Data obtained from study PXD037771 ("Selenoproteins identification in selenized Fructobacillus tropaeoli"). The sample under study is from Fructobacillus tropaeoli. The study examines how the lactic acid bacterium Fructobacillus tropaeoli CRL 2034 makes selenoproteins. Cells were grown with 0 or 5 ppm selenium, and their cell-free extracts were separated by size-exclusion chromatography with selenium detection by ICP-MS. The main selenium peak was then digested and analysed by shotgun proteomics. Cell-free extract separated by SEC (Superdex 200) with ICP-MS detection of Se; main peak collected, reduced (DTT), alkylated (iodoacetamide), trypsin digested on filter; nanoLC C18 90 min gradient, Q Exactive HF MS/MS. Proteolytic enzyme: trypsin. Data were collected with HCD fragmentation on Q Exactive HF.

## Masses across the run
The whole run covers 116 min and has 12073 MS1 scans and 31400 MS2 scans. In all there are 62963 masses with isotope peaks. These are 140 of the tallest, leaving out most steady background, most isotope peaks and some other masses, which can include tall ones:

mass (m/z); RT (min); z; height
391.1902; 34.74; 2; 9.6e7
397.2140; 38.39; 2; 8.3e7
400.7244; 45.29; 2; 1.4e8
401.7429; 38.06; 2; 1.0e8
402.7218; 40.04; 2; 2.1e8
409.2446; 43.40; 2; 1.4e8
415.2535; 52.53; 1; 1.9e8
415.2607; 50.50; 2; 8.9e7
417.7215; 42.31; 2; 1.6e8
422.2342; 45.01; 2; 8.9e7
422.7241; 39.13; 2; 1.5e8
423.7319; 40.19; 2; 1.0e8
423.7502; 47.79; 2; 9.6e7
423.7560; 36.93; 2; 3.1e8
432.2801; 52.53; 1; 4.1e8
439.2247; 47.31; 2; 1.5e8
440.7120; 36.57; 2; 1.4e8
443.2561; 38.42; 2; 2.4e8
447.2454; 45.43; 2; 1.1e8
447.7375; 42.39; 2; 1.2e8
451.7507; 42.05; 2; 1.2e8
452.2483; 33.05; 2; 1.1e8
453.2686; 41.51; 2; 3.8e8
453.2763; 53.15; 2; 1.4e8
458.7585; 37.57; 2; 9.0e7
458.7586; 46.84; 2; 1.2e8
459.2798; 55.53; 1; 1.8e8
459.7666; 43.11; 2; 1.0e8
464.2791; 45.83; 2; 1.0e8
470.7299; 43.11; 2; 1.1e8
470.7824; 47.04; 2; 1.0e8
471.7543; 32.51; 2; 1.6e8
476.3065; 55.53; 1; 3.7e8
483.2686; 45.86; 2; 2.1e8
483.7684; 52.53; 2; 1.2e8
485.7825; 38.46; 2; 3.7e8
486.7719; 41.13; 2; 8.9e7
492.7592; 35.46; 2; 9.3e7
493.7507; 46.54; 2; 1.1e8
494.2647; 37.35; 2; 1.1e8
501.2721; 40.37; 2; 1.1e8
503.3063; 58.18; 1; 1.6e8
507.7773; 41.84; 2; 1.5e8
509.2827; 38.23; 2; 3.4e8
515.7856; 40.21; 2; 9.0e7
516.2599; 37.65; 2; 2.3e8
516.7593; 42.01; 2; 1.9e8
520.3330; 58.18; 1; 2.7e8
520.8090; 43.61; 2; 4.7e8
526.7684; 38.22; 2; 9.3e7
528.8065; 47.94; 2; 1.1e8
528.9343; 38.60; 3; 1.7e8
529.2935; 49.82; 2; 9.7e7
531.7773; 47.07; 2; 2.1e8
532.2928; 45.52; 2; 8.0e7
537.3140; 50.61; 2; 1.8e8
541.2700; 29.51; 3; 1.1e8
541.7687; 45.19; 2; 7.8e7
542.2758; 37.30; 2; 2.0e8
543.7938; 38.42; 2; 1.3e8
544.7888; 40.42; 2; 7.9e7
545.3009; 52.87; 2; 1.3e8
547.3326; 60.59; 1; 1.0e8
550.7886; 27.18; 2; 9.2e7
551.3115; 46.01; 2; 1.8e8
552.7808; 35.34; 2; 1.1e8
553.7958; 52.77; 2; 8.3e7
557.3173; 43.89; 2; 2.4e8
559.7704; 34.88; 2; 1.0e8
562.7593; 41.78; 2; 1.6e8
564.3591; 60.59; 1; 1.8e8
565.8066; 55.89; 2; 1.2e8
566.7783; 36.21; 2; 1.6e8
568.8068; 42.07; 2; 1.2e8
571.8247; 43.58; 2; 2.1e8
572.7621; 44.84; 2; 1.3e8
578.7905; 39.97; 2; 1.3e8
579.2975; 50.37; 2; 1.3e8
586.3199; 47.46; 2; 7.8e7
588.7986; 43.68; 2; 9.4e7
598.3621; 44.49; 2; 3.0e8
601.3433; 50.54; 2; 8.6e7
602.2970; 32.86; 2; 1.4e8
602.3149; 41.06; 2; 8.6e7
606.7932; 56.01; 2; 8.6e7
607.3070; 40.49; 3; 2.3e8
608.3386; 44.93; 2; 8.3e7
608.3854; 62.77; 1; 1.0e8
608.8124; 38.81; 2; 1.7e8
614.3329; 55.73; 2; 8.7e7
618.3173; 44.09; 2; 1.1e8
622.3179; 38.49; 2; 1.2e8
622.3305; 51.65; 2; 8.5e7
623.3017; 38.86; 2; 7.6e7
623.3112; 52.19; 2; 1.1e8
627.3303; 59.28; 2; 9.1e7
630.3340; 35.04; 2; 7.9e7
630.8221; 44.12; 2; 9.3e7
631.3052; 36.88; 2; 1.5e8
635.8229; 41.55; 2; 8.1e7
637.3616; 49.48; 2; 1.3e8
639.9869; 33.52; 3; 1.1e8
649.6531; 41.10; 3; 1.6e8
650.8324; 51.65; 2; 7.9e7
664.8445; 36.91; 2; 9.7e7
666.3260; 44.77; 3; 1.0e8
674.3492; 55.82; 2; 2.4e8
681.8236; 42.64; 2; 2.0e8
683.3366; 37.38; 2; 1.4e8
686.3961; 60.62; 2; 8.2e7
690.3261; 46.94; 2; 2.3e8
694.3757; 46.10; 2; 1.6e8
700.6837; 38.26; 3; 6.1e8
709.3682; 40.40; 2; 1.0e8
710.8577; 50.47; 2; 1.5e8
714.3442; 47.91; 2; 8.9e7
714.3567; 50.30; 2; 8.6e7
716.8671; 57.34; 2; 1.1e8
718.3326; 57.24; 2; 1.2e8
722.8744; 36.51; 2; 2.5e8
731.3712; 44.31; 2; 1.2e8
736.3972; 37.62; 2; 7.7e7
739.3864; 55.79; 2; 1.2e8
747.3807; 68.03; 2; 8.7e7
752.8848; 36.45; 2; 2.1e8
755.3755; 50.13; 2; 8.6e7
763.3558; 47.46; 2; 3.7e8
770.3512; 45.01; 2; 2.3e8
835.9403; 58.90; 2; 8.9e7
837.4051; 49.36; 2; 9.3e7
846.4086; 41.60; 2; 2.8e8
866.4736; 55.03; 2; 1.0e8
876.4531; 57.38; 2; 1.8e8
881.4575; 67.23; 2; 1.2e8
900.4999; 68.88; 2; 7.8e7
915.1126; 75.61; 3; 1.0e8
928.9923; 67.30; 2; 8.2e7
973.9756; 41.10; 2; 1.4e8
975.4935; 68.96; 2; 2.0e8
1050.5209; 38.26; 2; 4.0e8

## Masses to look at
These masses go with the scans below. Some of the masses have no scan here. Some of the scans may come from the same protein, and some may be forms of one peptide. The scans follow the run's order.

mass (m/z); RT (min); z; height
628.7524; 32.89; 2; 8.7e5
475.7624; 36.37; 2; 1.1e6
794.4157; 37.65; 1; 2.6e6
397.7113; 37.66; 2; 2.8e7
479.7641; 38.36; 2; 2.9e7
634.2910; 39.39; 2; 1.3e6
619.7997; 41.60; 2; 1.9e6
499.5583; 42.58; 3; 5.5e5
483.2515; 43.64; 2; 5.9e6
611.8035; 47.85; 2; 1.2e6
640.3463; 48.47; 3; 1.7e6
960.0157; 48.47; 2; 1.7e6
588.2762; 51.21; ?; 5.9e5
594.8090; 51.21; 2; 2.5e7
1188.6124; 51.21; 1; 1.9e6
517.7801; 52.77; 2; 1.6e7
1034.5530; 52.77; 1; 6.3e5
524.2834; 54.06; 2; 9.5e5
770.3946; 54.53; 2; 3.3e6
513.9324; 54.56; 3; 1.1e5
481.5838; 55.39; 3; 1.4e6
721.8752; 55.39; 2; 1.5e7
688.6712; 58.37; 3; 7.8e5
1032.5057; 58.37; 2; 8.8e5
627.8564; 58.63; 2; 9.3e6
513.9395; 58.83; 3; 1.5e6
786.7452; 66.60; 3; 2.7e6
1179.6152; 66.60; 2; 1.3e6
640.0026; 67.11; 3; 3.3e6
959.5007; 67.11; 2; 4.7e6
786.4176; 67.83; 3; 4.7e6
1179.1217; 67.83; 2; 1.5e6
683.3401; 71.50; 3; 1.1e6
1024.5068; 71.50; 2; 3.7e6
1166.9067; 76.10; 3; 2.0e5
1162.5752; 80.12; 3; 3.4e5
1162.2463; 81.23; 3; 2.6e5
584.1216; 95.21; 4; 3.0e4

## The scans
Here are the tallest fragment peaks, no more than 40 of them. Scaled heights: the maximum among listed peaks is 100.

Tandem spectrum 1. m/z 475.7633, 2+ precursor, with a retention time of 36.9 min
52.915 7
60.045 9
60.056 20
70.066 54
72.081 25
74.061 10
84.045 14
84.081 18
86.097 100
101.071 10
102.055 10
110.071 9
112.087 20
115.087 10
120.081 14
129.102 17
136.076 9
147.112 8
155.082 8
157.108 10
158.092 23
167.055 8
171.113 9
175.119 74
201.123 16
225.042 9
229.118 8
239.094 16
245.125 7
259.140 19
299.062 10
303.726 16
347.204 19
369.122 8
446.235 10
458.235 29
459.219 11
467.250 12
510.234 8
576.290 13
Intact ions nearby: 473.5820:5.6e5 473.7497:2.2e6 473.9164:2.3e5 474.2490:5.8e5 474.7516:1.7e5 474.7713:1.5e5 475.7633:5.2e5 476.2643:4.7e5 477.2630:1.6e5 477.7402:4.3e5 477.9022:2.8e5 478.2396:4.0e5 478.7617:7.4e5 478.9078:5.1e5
Putative IDs:
#1 RGFTNISR [0.90]
From: Large ribosomal subunit protein uL15 (rplO, A0ABM9MYD0)
Identified fragments: 175.119 [y1+], 576.290 [b5+], 157.108 [y1-H2O+], 158.092 [y1-NH3+], 245.125 [y2-NH3+], 467.250 [prec-NH3++], 60.045 [S immonium], 74.061 [T immonium], 86.097 [L/I immonium], 112.087 [R-NH3 immonium], 120.081 [F immonium]

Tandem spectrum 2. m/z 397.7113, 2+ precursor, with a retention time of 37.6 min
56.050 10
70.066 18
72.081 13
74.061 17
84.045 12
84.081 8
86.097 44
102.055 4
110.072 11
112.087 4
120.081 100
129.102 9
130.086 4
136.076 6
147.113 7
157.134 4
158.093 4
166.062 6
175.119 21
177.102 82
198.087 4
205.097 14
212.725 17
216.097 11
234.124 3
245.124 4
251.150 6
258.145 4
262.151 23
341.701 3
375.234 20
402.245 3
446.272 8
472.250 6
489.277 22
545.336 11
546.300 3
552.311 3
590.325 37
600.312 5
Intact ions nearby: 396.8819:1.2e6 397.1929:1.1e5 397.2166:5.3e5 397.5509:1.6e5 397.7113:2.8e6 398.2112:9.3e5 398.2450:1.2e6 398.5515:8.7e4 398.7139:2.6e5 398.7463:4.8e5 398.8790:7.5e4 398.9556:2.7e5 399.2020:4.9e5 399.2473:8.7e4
Putative IDs:
#1 GFTNISR [0.99]
From: Large ribosomal subunit protein uL15 (rplO, A0ABM9MYD0)
Identified fragments: 175.119 [y1+], 262.151 [y2+], 375.234 [y3+], 489.277 [y4+], 590.325 [y5+], 205.097 [b2+], 158.093 [y1-NH3+], 245.124 [y2-NH3+], 472.250 [y4-NH3+], 177.102 [a2+], 198.087 [int. TN-H2O], 216.097 [int. TN], 74.061 [T immonium], 86.097 [L/I immonium], 112.087 [R-NH3 immonium], 120.081 [F immonium]

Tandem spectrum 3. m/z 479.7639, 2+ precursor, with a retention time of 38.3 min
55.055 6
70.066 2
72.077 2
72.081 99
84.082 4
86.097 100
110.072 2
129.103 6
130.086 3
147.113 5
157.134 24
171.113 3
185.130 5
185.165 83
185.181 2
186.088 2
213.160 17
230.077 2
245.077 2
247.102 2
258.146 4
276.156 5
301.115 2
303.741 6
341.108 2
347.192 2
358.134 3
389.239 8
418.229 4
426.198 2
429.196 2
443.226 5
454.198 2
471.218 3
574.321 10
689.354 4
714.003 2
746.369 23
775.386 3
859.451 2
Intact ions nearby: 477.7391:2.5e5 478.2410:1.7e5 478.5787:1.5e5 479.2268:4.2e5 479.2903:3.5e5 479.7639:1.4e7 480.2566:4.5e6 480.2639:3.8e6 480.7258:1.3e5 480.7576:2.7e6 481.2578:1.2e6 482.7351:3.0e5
Putative IDs:
#1 VLGN(deam)GQLEK [0.99]
From: Large ribosomal subunit protein uL15 (rplO, A0ABM9MYD0)
Identified fragments: 147.113 [y1+], 276.156 [y2+], 389.239 [y3+], 574.321 [y5+], 689.354 [y6+], 746.369 [y7+], 859.451 [y8+], 213.160 [b2+], 129.103 [y1-H2O+], 130.086 [y1-NH3+], 258.146 [y2-H2O+], 185.165 [a2+], 171.113 [int. LG], 186.088 [int. GQ], 230.077 [int. GN(deam)G], 301.115 [int. N(deam)GQ], 358.134 [int. GN(deam)GQ], 72.081 [V immonium], 84.082 [K-NH3 immonium], 86.097 [L/I immonium]

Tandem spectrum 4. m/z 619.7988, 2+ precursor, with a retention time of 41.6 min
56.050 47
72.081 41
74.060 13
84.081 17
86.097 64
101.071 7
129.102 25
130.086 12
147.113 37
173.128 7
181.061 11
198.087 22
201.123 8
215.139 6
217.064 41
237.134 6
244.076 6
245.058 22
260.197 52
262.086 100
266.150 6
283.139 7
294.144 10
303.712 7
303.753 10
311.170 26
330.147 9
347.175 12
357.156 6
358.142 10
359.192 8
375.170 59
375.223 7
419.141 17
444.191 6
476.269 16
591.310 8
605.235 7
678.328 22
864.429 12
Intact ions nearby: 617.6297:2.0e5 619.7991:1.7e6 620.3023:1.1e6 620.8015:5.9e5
Putative IDs:
#1 M(ox)NISVSDTDIK [0.99]
From: Integral membrane protein (FTRO_0060850, A0A3F3H2E7)
Identified fragments: 147.113 [y1+], 260.197 [y2+], 375.223 [y3+], 476.269 [y4+], 678.328 [y6+], 864.429 [y8+], 262.086 [b2+], 375.170 [b3+], 129.102 [y1-H2O+], 130.086 [y1-NH3+], 198.087 [b2-CH4SO+], 244.076 [b2-H2O+], 245.058 [b2-NH3+], 311.170 [b3-CH4SO+], 357.156 [b3-H2O+], 358.142 [b3-NH3+], 444.191 [b4-H2O+], 347.175 [a3+], 173.128 [int. IS-CO], 201.123 [int. IS], 419.141 [int. SDTD], 72.081 [V immonium], 74.060 [T immonium], 84.081 [K-NH3 immonium], 86.097 [L/I immonium]

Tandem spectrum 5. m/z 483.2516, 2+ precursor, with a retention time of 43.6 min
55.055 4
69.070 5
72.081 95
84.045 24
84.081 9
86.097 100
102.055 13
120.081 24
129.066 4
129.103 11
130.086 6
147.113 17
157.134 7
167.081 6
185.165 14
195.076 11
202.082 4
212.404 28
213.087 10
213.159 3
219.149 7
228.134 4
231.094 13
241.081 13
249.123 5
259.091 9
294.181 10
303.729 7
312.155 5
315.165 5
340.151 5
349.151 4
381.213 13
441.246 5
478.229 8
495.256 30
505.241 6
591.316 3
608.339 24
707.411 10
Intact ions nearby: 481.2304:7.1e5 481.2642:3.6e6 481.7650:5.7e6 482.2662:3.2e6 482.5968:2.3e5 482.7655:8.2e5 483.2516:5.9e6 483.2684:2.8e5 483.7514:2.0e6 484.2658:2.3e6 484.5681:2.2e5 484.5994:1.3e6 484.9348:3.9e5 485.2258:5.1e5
Putative IDs:
#1 EEVINSFK [0.99]
From: 3-oxoacyl-ACP reductase (FTRO_0041190, A0A3F3H9A4)
Identified fragments: 147.113 [y1+], 294.181 [y2+], 381.213 [y3+], 495.256 [y4+], 608.339 [y5+], 707.411 [y6+], 259.091 [b2+], 129.103 [y1-H2O+], 130.086 [y1-NH3+], 478.229 [y4-NH3+], 591.316 [y5-NH3+], 241.081 [b2-H2O+], 340.151 [b3-H2O+], 102.055 [a1+], 231.094 [a2+], 185.165 [int. VI-CO], 202.082 [int. NS], 213.159 [int. VI], 228.134 [int. IN], 315.165 [int. INS], 349.151 [int. NSF], 72.081 [V immonium], 84.045 [E-H2O immonium], 84.081 [K-NH3 immonium], 86.097 [L/I immonium], 120.081 [F immonium]

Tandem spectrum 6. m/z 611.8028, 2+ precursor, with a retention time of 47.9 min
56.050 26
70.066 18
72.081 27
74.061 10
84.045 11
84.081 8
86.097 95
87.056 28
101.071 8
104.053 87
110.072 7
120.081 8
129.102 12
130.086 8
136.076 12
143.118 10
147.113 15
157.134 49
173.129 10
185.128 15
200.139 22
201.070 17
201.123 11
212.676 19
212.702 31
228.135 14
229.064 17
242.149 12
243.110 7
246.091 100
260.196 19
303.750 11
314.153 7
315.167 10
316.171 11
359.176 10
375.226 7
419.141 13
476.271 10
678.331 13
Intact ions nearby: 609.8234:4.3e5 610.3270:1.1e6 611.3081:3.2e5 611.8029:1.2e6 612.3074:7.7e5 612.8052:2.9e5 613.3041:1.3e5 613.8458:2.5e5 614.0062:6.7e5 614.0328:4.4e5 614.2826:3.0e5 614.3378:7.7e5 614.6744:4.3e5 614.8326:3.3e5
Relative to scan 4, the neutral mass is about 15.99 Da lighter. Recurring here: scan 4's y1+, y2+, y3+, y4+ and y6+. Shifted by that mass: that scan's b2+ to 246.091, b3+ to 359.176.
Putative IDs:
#1 MNISVSDTDIK [0.99]
From: Integral membrane protein (FTRO_0060850, A0A3F3H2E7)
Identified fragments: 147.113 [y1+], 260.196 [y2+], 375.226 [y3+], 476.271 [y4+], 678.331 [y6+], 246.091 [b2+], 359.176 [b3+], 129.102 [y1-H2O+], 130.086 [y1-NH3+], 229.064 [b2-NH3+], 173.129 [int. IS-CO], 200.139 [int. NI-CO], 201.123 [int. IS], 228.135 [int. NI], 315.167 [int. NIS], 419.141 [int. SDTD], 72.081 [V immonium], 74.061 [T immonium], 84.081 [K-NH3 immonium], 86.097 [L/I immonium], 87.056 [N immonium], 104.053 [M immonium]

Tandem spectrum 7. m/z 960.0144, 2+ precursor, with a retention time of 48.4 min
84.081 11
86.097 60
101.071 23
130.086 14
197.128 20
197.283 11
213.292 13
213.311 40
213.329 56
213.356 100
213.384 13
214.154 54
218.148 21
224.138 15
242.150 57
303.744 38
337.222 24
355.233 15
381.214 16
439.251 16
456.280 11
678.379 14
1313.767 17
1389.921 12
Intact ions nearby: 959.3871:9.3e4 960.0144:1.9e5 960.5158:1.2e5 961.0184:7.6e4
Putative IDs:
#1 QIITQASQQGVSPVTYAK [0.90]
From: Lipoprotein (R53137_KAKDMLNK_00468, A0ABN9YNS7)
Identified fragments: 218.148 [y2+], 381.214 [y3+], 678.379 [y6+], 242.150 [b2+], 355.233 [b3+], 456.280 [b4+], 130.086 [y1-NH3+], 224.138 [b2-H2O+], 337.222 [b3-H2O+], 439.251 [b4-NH3+], 101.071 [a1+], 214.154 [a2+], 197.128 [int. PV], 84.081 [K-NH3 immonium], 86.097 [L/I immonium]

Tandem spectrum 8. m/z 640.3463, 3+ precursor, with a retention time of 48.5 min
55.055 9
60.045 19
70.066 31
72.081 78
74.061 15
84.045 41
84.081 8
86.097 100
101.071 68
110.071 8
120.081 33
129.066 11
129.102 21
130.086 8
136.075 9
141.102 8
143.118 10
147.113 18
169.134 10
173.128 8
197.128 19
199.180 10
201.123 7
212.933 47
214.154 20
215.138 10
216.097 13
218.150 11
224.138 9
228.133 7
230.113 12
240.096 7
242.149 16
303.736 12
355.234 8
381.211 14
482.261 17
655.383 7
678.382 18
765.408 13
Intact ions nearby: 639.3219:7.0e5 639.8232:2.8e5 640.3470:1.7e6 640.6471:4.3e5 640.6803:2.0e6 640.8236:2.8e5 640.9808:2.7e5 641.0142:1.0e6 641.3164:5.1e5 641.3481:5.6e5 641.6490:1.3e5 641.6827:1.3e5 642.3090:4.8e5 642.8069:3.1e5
The same neutral mass as scan 7, in a different charge state and at about the same time. Shared peaks include that scan's b2+, b3+, y2+, y3+ and y6+.
Putative IDs:
#1 QIITQASQQGVSPVTYAK [0.99]
From: Lipoprotein (R53137_KAKDMLNK_00468, A0ABN9YNS7)
Identified fragments: 147.113 [y1+], 74.061 [y1++], 218.150 [y2+], 381.211 [y3+], 482.261 [y4+], 678.382 [y6+], 765.408 [y7+], 242.149 [b2+], 355.234 [b3+], 655.383 [b6+], 129.102 [y1-H2O+], 130.086 [y1-NH3+], 201.123 [y2-NH3+], 224.138 [b2-H2O+], 101.071 [a1+], 214.154 [a2+], 169.134 [int. PV-CO], 197.128 [int. PV], 215.138 [int. IT], 216.097 [int. SQ], 230.113 [int. TQ], 60.045 [S immonium], 70.066 [P immonium], 72.081 [V immonium], 84.045 [Q-NH3 immonium], 84.081 [K-NH3 immonium], 86.097 [L/I immonium], 136.075 [Y immonium]

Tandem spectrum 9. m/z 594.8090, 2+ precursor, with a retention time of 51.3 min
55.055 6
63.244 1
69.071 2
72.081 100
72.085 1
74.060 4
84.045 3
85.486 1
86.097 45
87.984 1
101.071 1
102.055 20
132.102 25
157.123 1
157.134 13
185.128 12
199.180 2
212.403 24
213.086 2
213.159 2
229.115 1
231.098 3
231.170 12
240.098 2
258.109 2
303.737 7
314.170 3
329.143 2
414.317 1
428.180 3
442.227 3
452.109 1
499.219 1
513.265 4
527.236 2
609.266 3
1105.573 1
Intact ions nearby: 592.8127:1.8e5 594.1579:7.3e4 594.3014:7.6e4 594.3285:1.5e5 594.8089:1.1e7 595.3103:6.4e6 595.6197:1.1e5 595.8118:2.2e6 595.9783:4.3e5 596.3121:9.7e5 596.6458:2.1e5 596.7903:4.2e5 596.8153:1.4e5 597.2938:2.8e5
Putative IDs:
#1 AIEQAGGTTEVI [0.99]
From: Large ribosomal subunit protein uL15 (rplO, A0ABM9MYD0)
Identified fragments: 132.102 [y1+], 231.170 [y2+], 185.128 [b2+], 314.170 [b3+], 442.227 [b4+], 513.265 [b5+], 213.159 [y2-H2O+], 157.134 [a2+], 213.086 [int. TE-H2O], 231.098 [int. TE], 240.098 [int. EQ-H2O], 258.109 [int. EQ], 329.143 [int. EQA], 72.081 [V immonium], 74.060 [T immonium], 84.045 [E-H2O immonium], 86.097 [L/I immonium], 101.071 [Q immonium], 102.055 [E immonium]

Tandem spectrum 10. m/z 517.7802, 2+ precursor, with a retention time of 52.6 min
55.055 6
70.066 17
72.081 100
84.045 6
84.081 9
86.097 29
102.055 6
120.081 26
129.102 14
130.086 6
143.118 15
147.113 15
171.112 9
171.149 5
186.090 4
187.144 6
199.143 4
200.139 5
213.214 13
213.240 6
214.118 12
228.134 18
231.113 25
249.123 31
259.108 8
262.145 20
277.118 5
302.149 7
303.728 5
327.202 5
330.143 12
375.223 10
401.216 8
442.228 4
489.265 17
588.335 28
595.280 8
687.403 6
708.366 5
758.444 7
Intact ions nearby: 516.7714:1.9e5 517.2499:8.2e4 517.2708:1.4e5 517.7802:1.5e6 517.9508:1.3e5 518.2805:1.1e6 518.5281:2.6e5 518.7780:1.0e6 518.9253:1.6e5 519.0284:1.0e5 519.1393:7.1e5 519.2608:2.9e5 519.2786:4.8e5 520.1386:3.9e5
Putative IDs:
#1 EFAVVNLDK [0.99]
From: Large ribosomal subunit protein uL15 (rplO, A0ABM9MYD0)
Identified fragments: 147.113 [y1+], 375.223 [y3+], 489.265 [y4+], 588.335 [y5+], 687.403 [y6+], 758.444 [y7+], 277.118 [b2+], 129.102 [y1-H2O+], 130.086 [y1-NH3+], 259.108 [b2-H2O+], 330.143 [b3-H2O+], 102.055 [a1+], 249.123 [a2+], 143.118 [int. AV-CO], 171.112 [int. AV], 171.149 [int. VV-CO], 199.143 [int. VV], 200.139 [int. NL-CO], 214.118 [int. VN], 228.134 [int. NL], 327.202 [int. VNL], 442.228 [int. VNLD], 72.081 [V immonium], 84.045 [E-H2O immonium], 84.081 [K-NH3 immonium], 86.097 [L/I immonium], 120.081 [F immonium]

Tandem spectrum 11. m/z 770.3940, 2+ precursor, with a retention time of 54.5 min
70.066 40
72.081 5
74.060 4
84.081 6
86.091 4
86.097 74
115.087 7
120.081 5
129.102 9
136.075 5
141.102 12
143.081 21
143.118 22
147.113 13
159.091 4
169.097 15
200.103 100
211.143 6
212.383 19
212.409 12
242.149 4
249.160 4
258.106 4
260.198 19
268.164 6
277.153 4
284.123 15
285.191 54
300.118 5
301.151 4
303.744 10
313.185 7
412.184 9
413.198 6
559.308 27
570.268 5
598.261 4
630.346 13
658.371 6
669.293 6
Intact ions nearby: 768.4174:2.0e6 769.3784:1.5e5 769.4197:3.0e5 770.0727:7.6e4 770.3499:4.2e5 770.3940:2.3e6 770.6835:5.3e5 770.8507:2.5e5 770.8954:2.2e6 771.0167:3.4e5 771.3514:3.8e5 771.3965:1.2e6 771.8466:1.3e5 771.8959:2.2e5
Putative IDs:
#1 AAGLPADQWAPSDIK [0.99]
From: Lipoprotein (R53137_KAKDMLNK_00468, A0ABN9YNS7)
Identified fragments: 147.113 [y1+], 260.198 [y2+], 559.308 [y5+], 630.346 [y6+], 143.081 [b2+], 200.103 [b3+], 313.185 [b4+], 129.102 [y1-H2O+], 115.087 [a2+], 285.191 [a4+], 141.102 [int. PA-CO], 169.097 [int. PA], 211.143 [int. LP], 242.149 [int. AGL], 268.164 [int. GLP], 284.123 [int. PAD], 300.118 [int. PSD], 412.184 [int. PADQ], 598.261 [int. PADQW], 70.066 [P immonium], 84.081 [K-NH3 immonium], 86.097 [L/I immonium], 159.091 [W immonium]

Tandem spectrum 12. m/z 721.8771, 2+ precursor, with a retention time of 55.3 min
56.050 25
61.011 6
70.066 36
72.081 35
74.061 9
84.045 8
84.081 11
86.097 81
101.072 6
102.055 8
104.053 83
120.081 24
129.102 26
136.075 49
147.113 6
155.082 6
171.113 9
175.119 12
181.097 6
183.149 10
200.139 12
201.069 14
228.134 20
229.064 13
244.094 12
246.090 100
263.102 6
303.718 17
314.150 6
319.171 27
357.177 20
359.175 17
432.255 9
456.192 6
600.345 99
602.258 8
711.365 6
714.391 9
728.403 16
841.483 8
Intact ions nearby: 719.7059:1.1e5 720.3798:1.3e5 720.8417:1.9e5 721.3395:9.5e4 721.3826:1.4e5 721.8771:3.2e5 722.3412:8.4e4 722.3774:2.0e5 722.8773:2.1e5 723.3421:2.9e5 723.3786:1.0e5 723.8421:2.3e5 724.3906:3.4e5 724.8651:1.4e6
Putative IDs:
#1 MNLNELQPALGSR [0.99]
From: Large ribosomal subunit protein uL15 (rplO, A0ABM9MYD0)
Identified fragments: 175.119 [y1+], 319.171 [y3+], 432.255 [y4+], 600.345 [y6+], 728.403 [y7+], 841.483 [y8+], 246.090 [b2+], 359.175 [b3+], 602.258 [b5+], 229.064 [b2-NH3+], 456.192 [b4-NH3+], 171.113 [int. LG], 200.139 [int. NL-CO], 228.134 [int. NL], 244.094 [int. NE], 357.177 [int. LNE], 70.066 [P immonium], 84.045 [E-H2O immonium], 86.097 [L/I immonium], 101.072 [Q immonium], 102.055 [E immonium], 104.053 [M immonium]

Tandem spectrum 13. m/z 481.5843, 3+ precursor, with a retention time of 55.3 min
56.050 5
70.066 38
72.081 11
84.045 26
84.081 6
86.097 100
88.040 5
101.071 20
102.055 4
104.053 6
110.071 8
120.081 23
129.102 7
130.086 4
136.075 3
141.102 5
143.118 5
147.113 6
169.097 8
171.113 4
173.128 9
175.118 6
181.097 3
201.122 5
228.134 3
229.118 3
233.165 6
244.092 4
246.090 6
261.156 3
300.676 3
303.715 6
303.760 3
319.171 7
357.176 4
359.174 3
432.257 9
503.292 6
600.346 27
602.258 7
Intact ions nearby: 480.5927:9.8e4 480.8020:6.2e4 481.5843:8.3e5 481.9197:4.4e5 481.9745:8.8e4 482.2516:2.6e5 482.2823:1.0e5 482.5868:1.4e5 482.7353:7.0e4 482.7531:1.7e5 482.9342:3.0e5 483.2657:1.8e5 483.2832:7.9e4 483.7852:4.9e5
Same neutral mass as scan 12, in a different charge state and at about the same time. Shared peaks include that scan's b2+, b3+, b5+, y1+, y3+, y4+ and y6+.
Putative IDs:
#1 MNLNELQPALGSR [0.99]
From: Large ribosomal subunit protein uL15 (rplO, A0ABM9MYD0)
Identified fragments: 175.118 [y1+], 319.171 [y3+], 432.257 [y4+], 503.292 [y5+], 600.346 [y6+], 300.676 [y6++], 246.090 [b2+], 359.174 [b3+], 602.258 [b5+], 141.102 [int. PA-CO], 143.118 [int. LG-CO], 169.097 [int. PA], 171.113 [int. LG], 228.134 [int. NL], 244.092 [int. NE], 357.176 [int. LNE], 70.066 [P immonium], 84.045 [E-H2O immonium], 86.097 [L/I immonium], 101.071 [Q immonium], 102.055 [E immonium], 104.053 [M immonium]

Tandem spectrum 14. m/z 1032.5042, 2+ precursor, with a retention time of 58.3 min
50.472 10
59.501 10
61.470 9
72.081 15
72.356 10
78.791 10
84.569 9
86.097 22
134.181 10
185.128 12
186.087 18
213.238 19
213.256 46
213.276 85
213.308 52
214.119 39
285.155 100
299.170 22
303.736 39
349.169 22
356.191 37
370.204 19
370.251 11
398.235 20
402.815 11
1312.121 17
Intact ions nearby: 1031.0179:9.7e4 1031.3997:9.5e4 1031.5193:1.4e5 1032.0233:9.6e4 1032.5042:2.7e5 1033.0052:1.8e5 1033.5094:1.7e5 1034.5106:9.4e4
Putative IDs:
#1 VNAIAPGM(ox)IVSDMTDALSDK [0.35]
#2 VNAIAPGMIVSDM(ox)TDALSDK [0.25]
The site of the modification is ambiguous.
From: 3-oxoacyl-ACP reductase (FTRO_0041190, A0A3F3H9A4), if the peptide is right
Identified fragments, taking the likeliest candidate: 349.169 [y3+], 214.119 [b2+], 285.155 [b3+], 398.235 [b4+], 299.170 [int. NAI], 72.081 [V immonium], 86.097 [L/I immonium]

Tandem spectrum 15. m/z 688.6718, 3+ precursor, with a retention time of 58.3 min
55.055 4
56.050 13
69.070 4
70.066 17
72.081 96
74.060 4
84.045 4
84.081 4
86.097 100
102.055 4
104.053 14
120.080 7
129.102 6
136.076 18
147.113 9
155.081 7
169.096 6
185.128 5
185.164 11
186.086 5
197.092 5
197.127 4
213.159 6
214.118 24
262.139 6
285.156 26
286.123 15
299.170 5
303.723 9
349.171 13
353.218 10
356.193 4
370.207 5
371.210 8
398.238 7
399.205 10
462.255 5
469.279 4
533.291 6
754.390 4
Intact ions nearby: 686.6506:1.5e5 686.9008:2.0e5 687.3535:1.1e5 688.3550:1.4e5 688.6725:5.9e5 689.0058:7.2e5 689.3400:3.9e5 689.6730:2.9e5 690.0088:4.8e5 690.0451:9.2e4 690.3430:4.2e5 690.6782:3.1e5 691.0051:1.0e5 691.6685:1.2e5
Putative IDs:
#1 VNAIAPGMIVSDM(ox)TDALSDK [0.95]
From: 3-oxoacyl-ACP reductase (FTRO_0041190, A0A3F3H9A4)
Identified fragments: 147.113 [y1+], 74.060 [y1++], 262.139 [y2+], 349.171 [y3+], 462.255 [y4+], 533.291 [y5+], 214.118 [b2+], 285.156 [b3+], 398.238 [b4+], 469.279 [b5+], 754.390 [b8+], 129.102 [y1-H2O+], 197.092 [b2-NH3+], 155.081 [int. PG], 169.096 [int. AP], 185.128 [int. AI], 185.164 [int. IV-CO], 186.086 [int. NA], 213.159 [int. IV], 286.123 [int. PGM], 299.170 [int. NAI], 353.218 [int. AIAP], 370.207 [int. NAIA], 399.205 [int. PGMI], 70.066 [P immonium], 72.081 [V immonium], 84.081 [K-NH3 immonium], 86.097 [L/I immonium], 104.053 [M immonium]

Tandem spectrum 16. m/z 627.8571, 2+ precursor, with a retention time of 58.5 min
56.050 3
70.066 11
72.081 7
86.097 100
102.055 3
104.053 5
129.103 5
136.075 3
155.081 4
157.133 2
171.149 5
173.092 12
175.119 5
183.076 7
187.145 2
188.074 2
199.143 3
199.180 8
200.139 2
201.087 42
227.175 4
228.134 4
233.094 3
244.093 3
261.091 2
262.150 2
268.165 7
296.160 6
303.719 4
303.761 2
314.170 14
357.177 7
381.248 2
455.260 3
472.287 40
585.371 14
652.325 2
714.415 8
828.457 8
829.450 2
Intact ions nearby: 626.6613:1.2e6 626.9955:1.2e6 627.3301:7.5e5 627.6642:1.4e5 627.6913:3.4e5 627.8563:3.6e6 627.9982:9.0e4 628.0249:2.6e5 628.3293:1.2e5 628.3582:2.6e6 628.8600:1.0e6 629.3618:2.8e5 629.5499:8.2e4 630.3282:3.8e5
Putative IDs:
#1 EAILNEIPLSR [0.99]
From: 3-oxoacyl-ACP reductase (FTRO_0041190, A0A3F3H9A4)
Identified fragments: 175.119 [y1+], 262.150 [y2+], 472.287 [y4+], 585.371 [y5+], 714.415 [y6+], 828.457 [y7+], 201.087 [b2+], 314.170 [b3+], 455.260 [y4-NH3+], 183.076 [b2-H2O+], 296.160 [b3-H2O+], 652.325 [b6-H2O+], 102.055 [a1+], 173.092 [a2+], 199.180 [int. IL-CO], 200.139 [int. LN-CO], 227.175 [int. IL], 228.134 [int. LN], 244.093 [int. NE], 357.177 [int. LNE], 70.066 [P immonium], 86.097 [L/I immonium]

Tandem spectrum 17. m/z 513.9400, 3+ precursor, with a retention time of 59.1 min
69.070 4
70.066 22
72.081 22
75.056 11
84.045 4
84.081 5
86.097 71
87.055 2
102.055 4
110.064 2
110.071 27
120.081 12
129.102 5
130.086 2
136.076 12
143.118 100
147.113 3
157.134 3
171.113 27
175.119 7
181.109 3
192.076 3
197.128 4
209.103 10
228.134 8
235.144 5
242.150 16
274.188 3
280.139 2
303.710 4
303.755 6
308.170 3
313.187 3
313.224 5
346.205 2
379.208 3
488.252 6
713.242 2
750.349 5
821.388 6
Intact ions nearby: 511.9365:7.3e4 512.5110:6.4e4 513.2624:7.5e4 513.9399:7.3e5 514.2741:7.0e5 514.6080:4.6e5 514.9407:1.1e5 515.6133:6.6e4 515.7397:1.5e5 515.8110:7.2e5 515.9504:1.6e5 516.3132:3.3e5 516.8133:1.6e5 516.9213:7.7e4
Putative IDs:
#1 GIGLAVAHAFDNAGAR [0.90]
From: 3-oxoacyl-ACP reductase (FTRO_0041190, A0A3F3H9A4)
Identified fragments: 175.119 [y1+], 488.252 [y5+], 750.349 [y7+], 821.388 [y8+], 171.113 [b2+], 228.134 [b3+], 143.118 [a2+], 181.109 [int. AH-CO], 209.103 [int. AH], 242.150 [int. GLA], 280.139 [int. AHA], 308.170 [int. VAH], 379.208 [int. AVAH], 72.081 [V immonium], 86.097 [L/I immonium], 87.055 [N immonium], 110.071 [H immonium], 120.081 [F immonium]

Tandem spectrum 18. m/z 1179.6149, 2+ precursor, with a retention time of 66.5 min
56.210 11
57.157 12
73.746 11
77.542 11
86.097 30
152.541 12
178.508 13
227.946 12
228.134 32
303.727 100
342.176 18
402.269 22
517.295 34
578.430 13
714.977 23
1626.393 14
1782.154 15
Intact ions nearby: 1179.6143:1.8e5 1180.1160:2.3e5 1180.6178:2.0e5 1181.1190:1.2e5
Putative IDs:
#1 LNNFDNGTEVTPALLIEN(deam)GVVK [0.60]
From: Large ribosomal subunit protein uL15 (rplO, A0ABM9MYD0), if the peptide is right
Identified fragments: 402.269 [y4+], 517.295 [y5+], 228.134 [b2+], 342.176 [b3+], 86.097 [L/I immonium]

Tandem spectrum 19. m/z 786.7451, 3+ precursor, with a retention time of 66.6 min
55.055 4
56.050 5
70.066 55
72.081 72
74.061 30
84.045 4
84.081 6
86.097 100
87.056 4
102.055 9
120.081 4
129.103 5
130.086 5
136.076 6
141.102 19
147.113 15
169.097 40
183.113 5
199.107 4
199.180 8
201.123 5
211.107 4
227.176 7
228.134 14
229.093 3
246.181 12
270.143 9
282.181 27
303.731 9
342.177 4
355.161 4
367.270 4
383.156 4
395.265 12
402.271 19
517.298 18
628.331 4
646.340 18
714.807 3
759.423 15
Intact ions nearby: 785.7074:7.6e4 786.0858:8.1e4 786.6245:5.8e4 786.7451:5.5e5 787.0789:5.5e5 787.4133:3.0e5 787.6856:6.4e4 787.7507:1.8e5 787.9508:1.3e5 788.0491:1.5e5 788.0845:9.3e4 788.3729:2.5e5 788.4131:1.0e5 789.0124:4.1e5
Putative IDs:
#1 LNNFDNGTEVTPALLIEN(deam)GVVK [0.90]
From: Large ribosomal subunit protein uL15 (rplO, A0ABM9MYD0)
Identified fragments: 147.113 [y1+], 74.061 [y1++], 246.181 [y2+], 402.271 [y4+], 517.298 [y5+], 646.340 [y6+], 759.423 [y7+], 228.134 [b2+], 342.177 [b3+], 129.103 [y1-H2O+], 130.086 [y1-NH3+], 628.331 [y6-H2O+], 211.107 [b2-NH3+], 141.102 [int. PA-CO], 169.097 [int. PA], 183.113 [int. VT-H2O], 199.107 [int. TP], 199.180 [int. LL-CO], 201.123 [int. VT], 227.176 [int. LL], 229.093 [int. NN], 270.143 [int. TPA], 282.181 [int. PAL], 395.265 [int. PALL], 70.066 [P immonium], 72.081 [V immonium], 84.045 [E-H2O immonium], 84.081 [K-NH3 immonium], 86.097 [L/I immonium], 87.056 [N immonium], 102.055 [E immonium], 120.081 [F immonium]

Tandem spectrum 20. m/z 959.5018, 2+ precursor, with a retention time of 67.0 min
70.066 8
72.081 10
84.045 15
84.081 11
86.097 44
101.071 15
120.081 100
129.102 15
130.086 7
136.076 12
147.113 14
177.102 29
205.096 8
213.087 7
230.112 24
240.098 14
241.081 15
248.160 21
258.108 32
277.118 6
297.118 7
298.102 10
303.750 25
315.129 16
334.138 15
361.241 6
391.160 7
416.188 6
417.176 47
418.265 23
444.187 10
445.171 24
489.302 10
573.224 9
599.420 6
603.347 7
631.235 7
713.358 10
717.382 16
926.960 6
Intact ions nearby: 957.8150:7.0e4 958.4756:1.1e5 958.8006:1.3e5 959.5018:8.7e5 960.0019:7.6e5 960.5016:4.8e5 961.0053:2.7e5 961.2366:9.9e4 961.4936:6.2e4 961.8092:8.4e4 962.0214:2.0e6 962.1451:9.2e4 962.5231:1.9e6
Putative IDs:
#1 QEGFEGIDILVNNAGITK [0.99]
From: 3-oxoacyl-ACP reductase (FTRO_0041190, A0A3F3H9A4)
Identified fragments: 147.113 [y1+], 248.160 [y2+], 361.241 [y3+], 418.265 [y4+], 489.302 [y5+], 603.347 [y6+], 717.382 [y7+], 258.108 [b2+], 315.129 [b3+], 129.102 [y1-H2O+], 130.086 [y1-NH3+], 240.098 [b2-H2O+], 241.081 [b2-NH3+], 297.118 [b3-H2O+], 298.102 [b3-NH3+], 444.187 [b4-H2O+], 445.171 [b4-NH3+], 573.224 [b5-H2O+], 631.235 [b6-NH3+], 101.071 [a1+], 230.112 [a2+], 177.102 [int. GF-CO], 205.096 [int. GF], 277.118 [int. FE], 334.138 [int. EGF], 391.160 [int. GFEG], 72.081 [V immonium], 84.045 [E-H2O immonium], 84.081 [K-NH3 immonium], 86.097 [L/I immonium], 120.081 [F immonium]

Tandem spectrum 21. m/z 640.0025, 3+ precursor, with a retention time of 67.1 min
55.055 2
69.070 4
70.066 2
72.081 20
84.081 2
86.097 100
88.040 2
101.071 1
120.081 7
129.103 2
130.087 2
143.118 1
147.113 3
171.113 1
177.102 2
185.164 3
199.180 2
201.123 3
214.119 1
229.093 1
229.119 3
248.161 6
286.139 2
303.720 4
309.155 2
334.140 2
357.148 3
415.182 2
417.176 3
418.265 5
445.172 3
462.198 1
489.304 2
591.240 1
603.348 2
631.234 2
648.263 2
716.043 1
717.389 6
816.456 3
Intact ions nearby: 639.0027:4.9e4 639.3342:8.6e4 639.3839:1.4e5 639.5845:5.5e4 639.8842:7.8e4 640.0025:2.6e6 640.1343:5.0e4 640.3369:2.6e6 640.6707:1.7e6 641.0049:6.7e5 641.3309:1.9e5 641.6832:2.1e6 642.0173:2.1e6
Same neutral mass as scan 20, in a different charge state and at about the same time. The peaks in common include that scan's y1+, y2+, y4+, y5+, y6+ and y7+.
Putative IDs:
#1 QEGFEGIDILVNNAGITK [0.99]
From: 3-oxoacyl-ACP reductase (FTRO_0041190, A0A3F3H9A4)
Identified fragments: 147.113 [y1+], 248.161 [y2+], 418.265 [y4+], 489.304 [y5+], 603.348 [y6+], 717.389 [y7+], 816.456 [y8+], 462.198 [b4+], 591.240 [b5+], 648.263 [b6+], 129.103 [y1-H2O+], 130.087 [y1-NH3+], 201.123 [y4-NH3++], 445.172 [b4-NH3+], 631.234 [b6-NH3+], 101.071 [a1+], 143.118 [int. GI-CO], 171.113 [int. GI], 214.119 [int. VN], 229.093 [int. NN], 229.119 [int. ID], 286.139 [int. GID], 334.140 [int. EGF], 415.182 [int. EGID], 72.081 [V immonium], 84.081 [K-NH3 immonium], 86.097 [L/I immonium], 88.040 [D immonium], 120.081 [F immonium]

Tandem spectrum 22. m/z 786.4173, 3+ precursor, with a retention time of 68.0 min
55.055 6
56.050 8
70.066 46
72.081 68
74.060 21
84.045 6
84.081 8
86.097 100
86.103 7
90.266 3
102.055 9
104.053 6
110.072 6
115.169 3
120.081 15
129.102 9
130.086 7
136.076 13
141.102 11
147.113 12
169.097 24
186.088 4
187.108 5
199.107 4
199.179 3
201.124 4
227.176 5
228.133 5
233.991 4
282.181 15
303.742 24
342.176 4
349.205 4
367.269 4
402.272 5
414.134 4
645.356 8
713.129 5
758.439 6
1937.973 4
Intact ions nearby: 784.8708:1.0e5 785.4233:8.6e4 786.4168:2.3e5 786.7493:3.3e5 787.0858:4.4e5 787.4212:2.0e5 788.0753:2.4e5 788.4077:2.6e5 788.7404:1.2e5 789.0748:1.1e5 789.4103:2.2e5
Relative to scan 19, this peptide measures about 0.98 Da lighter. The peaks in common include scan 19's b2+, b3+, y1+, y1++ and y4+. Moved by the same mass: that scan's y6+ to 645.356, y7+ to 758.439.
Putative IDs:
#1 LNNFDNGTEVTPALLIENGVVK [0.90]
From: Large ribosomal subunit protein uL15 (rplO, A0ABM9MYD0)
Identified fragments: 147.113 [y1+], 74.060 [y1++], 402.272 [y4+], 645.356 [y6+], 758.439 [y7+], 228.133 [b2+], 342.176 [b3+], 129.102 [y1-H2O+], 130.086 [y1-NH3+], 1937.973 [b18-H2O+], 141.102 [int. PA-CO], 169.097 [int. PA], 199.107 [int. TP], 199.179 [int. LL-CO], 201.124 [int. VT], 227.176 [int. LL], 282.181 [int. PAL], 70.066 [P immonium], 72.081 [V immonium], 84.045 [E-H2O immonium], 84.081 [K-NH3 immonium], 86.097 [L/I immonium], 102.055 [E immonium], 120.081 [F immonium]

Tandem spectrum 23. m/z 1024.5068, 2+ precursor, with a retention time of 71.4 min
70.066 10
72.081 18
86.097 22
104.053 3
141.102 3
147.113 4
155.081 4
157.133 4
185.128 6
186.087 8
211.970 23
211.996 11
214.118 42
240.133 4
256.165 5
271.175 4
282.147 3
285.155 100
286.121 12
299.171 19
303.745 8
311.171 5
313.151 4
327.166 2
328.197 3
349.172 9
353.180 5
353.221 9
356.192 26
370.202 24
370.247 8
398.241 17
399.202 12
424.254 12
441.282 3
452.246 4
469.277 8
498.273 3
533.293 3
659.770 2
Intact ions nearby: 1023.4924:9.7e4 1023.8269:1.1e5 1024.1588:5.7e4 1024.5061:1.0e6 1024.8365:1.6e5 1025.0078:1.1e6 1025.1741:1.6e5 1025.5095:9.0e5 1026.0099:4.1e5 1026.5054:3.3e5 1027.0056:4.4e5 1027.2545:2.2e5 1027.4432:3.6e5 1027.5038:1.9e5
Compared with scan 15, the neutral mass is about 15.99 Da lighter. The peaks in common include scan 15's b2+, b3+, b4+, b5+, y1+, y3+ and y5+.
Putative IDs:
#1 VNAIAPGMIVSDMTDALSDK [0.90]
From: 3-oxoacyl-ACP reductase (FTRO_0041190, A0A3F3H9A4)
Identified fragments: 147.113 [y1+], 349.172 [y3+], 533.293 [y5+], 214.118 [b2+], 285.155 [b3+], 398.241 [b4+], 469.277 [b5+], 452.246 [b5-NH3+], 370.247 [a4+], 441.282 [a5+], 155.081 [int. PG], 157.133 [int. AI-CO], 185.128 [int. AI], 186.087 [int. NA], 256.165 [int. AIA], 286.121 [int. PGM], 299.171 [int. NAI], 353.221 [int. AIAP], 498.273 [int. PGMIV], 70.066 [P immonium], 72.081 [V immonium], 86.097 [L/I immonium], 104.053 [M immonium]

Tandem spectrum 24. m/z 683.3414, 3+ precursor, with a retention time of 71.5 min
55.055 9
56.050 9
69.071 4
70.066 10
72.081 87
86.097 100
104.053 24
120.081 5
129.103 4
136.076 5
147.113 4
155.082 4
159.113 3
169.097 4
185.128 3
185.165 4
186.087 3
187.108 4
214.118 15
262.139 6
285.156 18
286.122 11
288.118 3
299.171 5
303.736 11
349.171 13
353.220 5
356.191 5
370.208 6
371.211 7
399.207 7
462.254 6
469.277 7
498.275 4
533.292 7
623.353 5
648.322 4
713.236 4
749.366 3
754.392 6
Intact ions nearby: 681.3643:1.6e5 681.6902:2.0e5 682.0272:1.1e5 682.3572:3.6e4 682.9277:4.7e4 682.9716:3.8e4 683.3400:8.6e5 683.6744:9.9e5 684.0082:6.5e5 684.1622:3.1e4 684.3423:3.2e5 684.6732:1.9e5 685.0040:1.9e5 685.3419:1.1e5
The same neutral mass as scan 23, at another charge and at about the same time. The peaks in common include scan 23's b2+, b3+, b5+, y1+, y3+ and y5+.
Putative IDs:
#1 VNAIAPGMIVSDMTDALSDK [0.99]
From: 3-oxoacyl-ACP reductase (FTRO_0041190, A0A3F3H9A4)
Identified fragments: 147.113 [y1+], 262.139 [y2+], 349.171 [y3+], 462.254 [y4+], 533.292 [y5+], 648.322 [y6+], 749.366 [y7+], 214.118 [b2+], 285.156 [b3+], 469.277 [b5+], 623.353 [b7+], 754.392 [b8+], 129.103 [y1-H2O+], 155.082 [int. PG], 159.113 [int. VS-CO], 169.097 [int. AP], 185.128 [int. AI], 186.087 [int. NA], 187.108 [int. VS], 286.122 [int. PGM], 288.118 [int. TDA], 299.171 [int. NAI], 353.220 [int. AIAP], 370.208 [int. NAIA], 399.207 [int. PGMI], 498.275 [int. PGMIV], 70.066 [P immonium], 72.081 [V immonium], 86.097 [L/I immonium], 104.053 [M immonium]

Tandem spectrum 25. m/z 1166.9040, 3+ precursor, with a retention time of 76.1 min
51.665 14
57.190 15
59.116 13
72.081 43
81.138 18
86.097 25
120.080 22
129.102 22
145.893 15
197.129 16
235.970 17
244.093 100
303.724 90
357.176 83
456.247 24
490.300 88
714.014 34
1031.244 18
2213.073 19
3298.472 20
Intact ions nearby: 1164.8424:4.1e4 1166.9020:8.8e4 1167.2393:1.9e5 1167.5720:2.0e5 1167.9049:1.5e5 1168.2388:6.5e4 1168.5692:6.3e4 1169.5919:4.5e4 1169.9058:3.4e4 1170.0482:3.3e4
Putative IDs:
#1 DQLVMGM(ox)SPADFAQVVNTNLNGTFNVTQPVFK [0.40]
#2 DQLVM(ox)GMSPADFAQVVNTNLNGTFNVTQPVFK [0.20]
The site of the modification is ambiguous.
From: 3-oxoacyl-ACP reductase (FTRO_0041190, A0A3F3H9A4), if the peptide is right
Identified fragments, taking the likeliest candidate: 197.129 [y3++], 490.300 [y4+], 244.093 [b2+], 357.176 [b3+], 456.247 [b4+], 129.102 [y1-H2O+], 72.081 [V immonium], 86.097 [L/I immonium], 120.080 [F immonium]

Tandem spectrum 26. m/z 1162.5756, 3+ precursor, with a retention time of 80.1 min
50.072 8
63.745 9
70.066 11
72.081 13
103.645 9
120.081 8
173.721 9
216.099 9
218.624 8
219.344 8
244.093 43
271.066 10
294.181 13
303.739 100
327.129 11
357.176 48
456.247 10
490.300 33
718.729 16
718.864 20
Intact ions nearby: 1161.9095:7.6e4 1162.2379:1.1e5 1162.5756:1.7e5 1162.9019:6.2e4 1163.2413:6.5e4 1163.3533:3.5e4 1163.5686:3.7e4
Putative IDs:
#1 DQLVMGMSPADFAQVVNTNLNGTFNVTQPVFK as its M+3 isotope [0.25]
#2 DQLVMGMSPADFAQVVNTNLN(deam)GTFNVTQPVFK as its M+2 isotope [0.15]
#3 DQLVMGMSPADFAQVVNTN(deam)LNGTFNVTQPVFK as its M+2 isotope [0.05]
Either deamidation, or the instrument picked a heavier isotope.
From: 3-oxoacyl-ACP reductase (FTRO_0041190, A0A3F3H9A4), if the peptide is right
Identified fragments, taking the likeliest candidate: 294.181 [y2+], 490.300 [y4+], 244.093 [b2+], 357.176 [b3+], 456.247 [b4+], 216.099 [a2+], 70.066 [P immonium], 72.081 [V immonium], 120.081 [F immonium]

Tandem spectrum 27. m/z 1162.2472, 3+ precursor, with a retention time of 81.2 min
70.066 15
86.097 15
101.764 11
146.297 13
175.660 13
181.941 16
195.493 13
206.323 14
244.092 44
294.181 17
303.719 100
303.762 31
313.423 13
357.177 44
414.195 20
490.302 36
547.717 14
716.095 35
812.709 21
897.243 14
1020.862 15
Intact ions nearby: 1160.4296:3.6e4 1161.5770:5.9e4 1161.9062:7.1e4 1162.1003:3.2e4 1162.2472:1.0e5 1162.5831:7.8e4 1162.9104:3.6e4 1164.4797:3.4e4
Putative IDs:
#1 DQLVMGMSPADFAQVVNTNLNGTFNVTQPVFK as its M+2 isotope [0.50]
From: 3-oxoacyl-ACP reductase (FTRO_0041190, A0A3F3H9A4), if the peptide is right
Identified fragments: 294.181 [y2+], 490.302 [y4+], 244.092 [b2+], 357.177 [b3+], 70.066 [P immonium], 86.097 [L/I immonium]

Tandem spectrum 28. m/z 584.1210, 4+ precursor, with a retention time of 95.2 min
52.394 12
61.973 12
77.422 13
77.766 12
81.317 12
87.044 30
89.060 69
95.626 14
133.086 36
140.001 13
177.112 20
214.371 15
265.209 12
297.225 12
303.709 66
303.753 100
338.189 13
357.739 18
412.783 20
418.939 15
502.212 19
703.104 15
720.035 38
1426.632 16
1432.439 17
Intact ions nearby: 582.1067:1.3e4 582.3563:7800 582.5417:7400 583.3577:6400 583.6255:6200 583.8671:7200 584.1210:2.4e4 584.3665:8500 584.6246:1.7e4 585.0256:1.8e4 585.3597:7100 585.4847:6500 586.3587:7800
Putative IDs: unidentified

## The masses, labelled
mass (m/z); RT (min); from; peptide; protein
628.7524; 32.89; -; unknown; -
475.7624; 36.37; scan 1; RGFTNISR; rplO
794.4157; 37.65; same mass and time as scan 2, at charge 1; GFTNISR; rplO
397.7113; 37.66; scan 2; GFTNISR; rplO
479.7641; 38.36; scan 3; VLGN(deam)GQLEK; rplO
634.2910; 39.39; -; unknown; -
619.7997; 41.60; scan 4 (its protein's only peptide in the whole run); M(ox)NISVSDTDIK; Integral membrane protein (A0A3F3H2E7) (rests on one peptide)
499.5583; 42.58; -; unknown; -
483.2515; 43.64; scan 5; EEVINSFK; 3-oxoacyl-ACP reductase (A0A3F3H9A4)
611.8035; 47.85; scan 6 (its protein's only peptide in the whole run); MNISVSDTDIK; Integral membrane protein (A0A3F3H2E7) (rests on one peptide)
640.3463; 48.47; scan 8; QIITQASQQGVSPVTYAK; Lipoprotein (A0ABN9YNS7)
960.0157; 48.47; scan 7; QIITQASQQGVSPVTYAK; Lipoprotein (A0ABN9YNS7)
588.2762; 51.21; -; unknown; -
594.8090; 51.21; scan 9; AIEQAGGTTEVI; rplO
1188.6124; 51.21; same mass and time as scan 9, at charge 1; AIEQAGGTTEVI; rplO
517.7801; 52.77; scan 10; EFAVVNLDK; rplO
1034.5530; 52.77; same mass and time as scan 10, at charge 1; EFAVVNLDK; rplO
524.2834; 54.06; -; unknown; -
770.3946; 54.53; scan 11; AAGLPADQWAPSDIK; Lipoprotein (A0ABN9YNS7)
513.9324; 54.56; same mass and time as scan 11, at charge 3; AAGLPADQWAPSDIK; Lipoprotein (A0ABN9YNS7)
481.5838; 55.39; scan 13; MNLNELQPALGSR; rplO
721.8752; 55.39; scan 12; MNLNELQPALGSR; rplO
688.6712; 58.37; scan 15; VNAIAPGMIVSDM(ox)TDALSDK; 3-oxoacyl-ACP reductase (A0A3F3H9A4)
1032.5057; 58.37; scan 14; VNAIAPGM(ox)IVSDMTDALSDK (only a guess); 3-oxoacyl-ACP reductase (A0A3F3H9A4), if the peptide is right
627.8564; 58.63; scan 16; EAILNEIPLSR; 3-oxoacyl-ACP reductase (A0A3F3H9A4)
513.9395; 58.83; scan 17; GIGLAVAHAFDNAGAR; 3-oxoacyl-ACP reductase (A0A3F3H9A4)
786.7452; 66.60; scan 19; LNNFDNGTEVTPALLIEN(deam)GVVK; rplO
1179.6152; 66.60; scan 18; LNNFDNGTEVTPALLIEN(deam)GVVK (uncertain); rplO, if the peptide is right
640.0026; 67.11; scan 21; QEGFEGIDILVNNAGITK; 3-oxoacyl-ACP reductase (A0A3F3H9A4)
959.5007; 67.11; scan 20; QEGFEGIDILVNNAGITK; 3-oxoacyl-ACP reductase (A0A3F3H9A4)
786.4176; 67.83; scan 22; LNNFDNGTEVTPALLIENGVVK; rplO
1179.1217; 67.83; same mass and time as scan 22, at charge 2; LNNFDNGTEVTPALLIENGVVK; rplO
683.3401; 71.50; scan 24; VNAIAPGMIVSDMTDALSDK; 3-oxoacyl-ACP reductase (A0A3F3H9A4)
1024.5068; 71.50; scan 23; VNAIAPGMIVSDMTDALSDK; 3-oxoacyl-ACP reductase (A0A3F3H9A4)
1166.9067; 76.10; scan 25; DQLVMGM(ox)SPADFAQVVNTNLNGTFNVTQPVFK (only a guess); 3-oxoacyl-ACP reductase (A0A3F3H9A4), if the peptide is right
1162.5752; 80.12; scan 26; DQLVMGMSPADFAQVVNTNLNGTFNVTQPVFK as its M+3 isotope (only a guess); 3-oxoacyl-ACP reductase (A0A3F3H9A4), if the peptide is right
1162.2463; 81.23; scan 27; DQLVMGMSPADFAQVVNTNLNGTFNVTQPVFK as its M+2 isotope (uncertain); 3-oxoacyl-ACP reductase (A0A3F3H9A4), if the peptide is right
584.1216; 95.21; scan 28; unknown; -

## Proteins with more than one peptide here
- Scans 1, 2, 3, 9, 10, 12, 13, 19 and 22: 7 peptides of Large ribosomal subunit protein uL15 (rplO, A0ABM9MYD0). These scans cover residues 1-13, 62-69, 71-101, 109-117 and 133-144 of its 144 residues. Scan 18 may belong here too.
- Scans 5, 15, 16, 17, 20, 21, 23 and 24: 5 peptides of 3-oxoacyl-ACP reductase (FTRO_0041190, A0A3F3H9A4). These scans cover residues 16-31, 42-49, 75-92, 177-196 and 199-209 of its 242 residues. Scans 14, 25, 26 and 27 may belong here too.
- Scans 7, 8 and 11: 2 peptides of Lipoprotein (R53137_KAKDMLNK_00468, A0ABN9YNS7). These scans cover residues 116-148 of its 153 residues.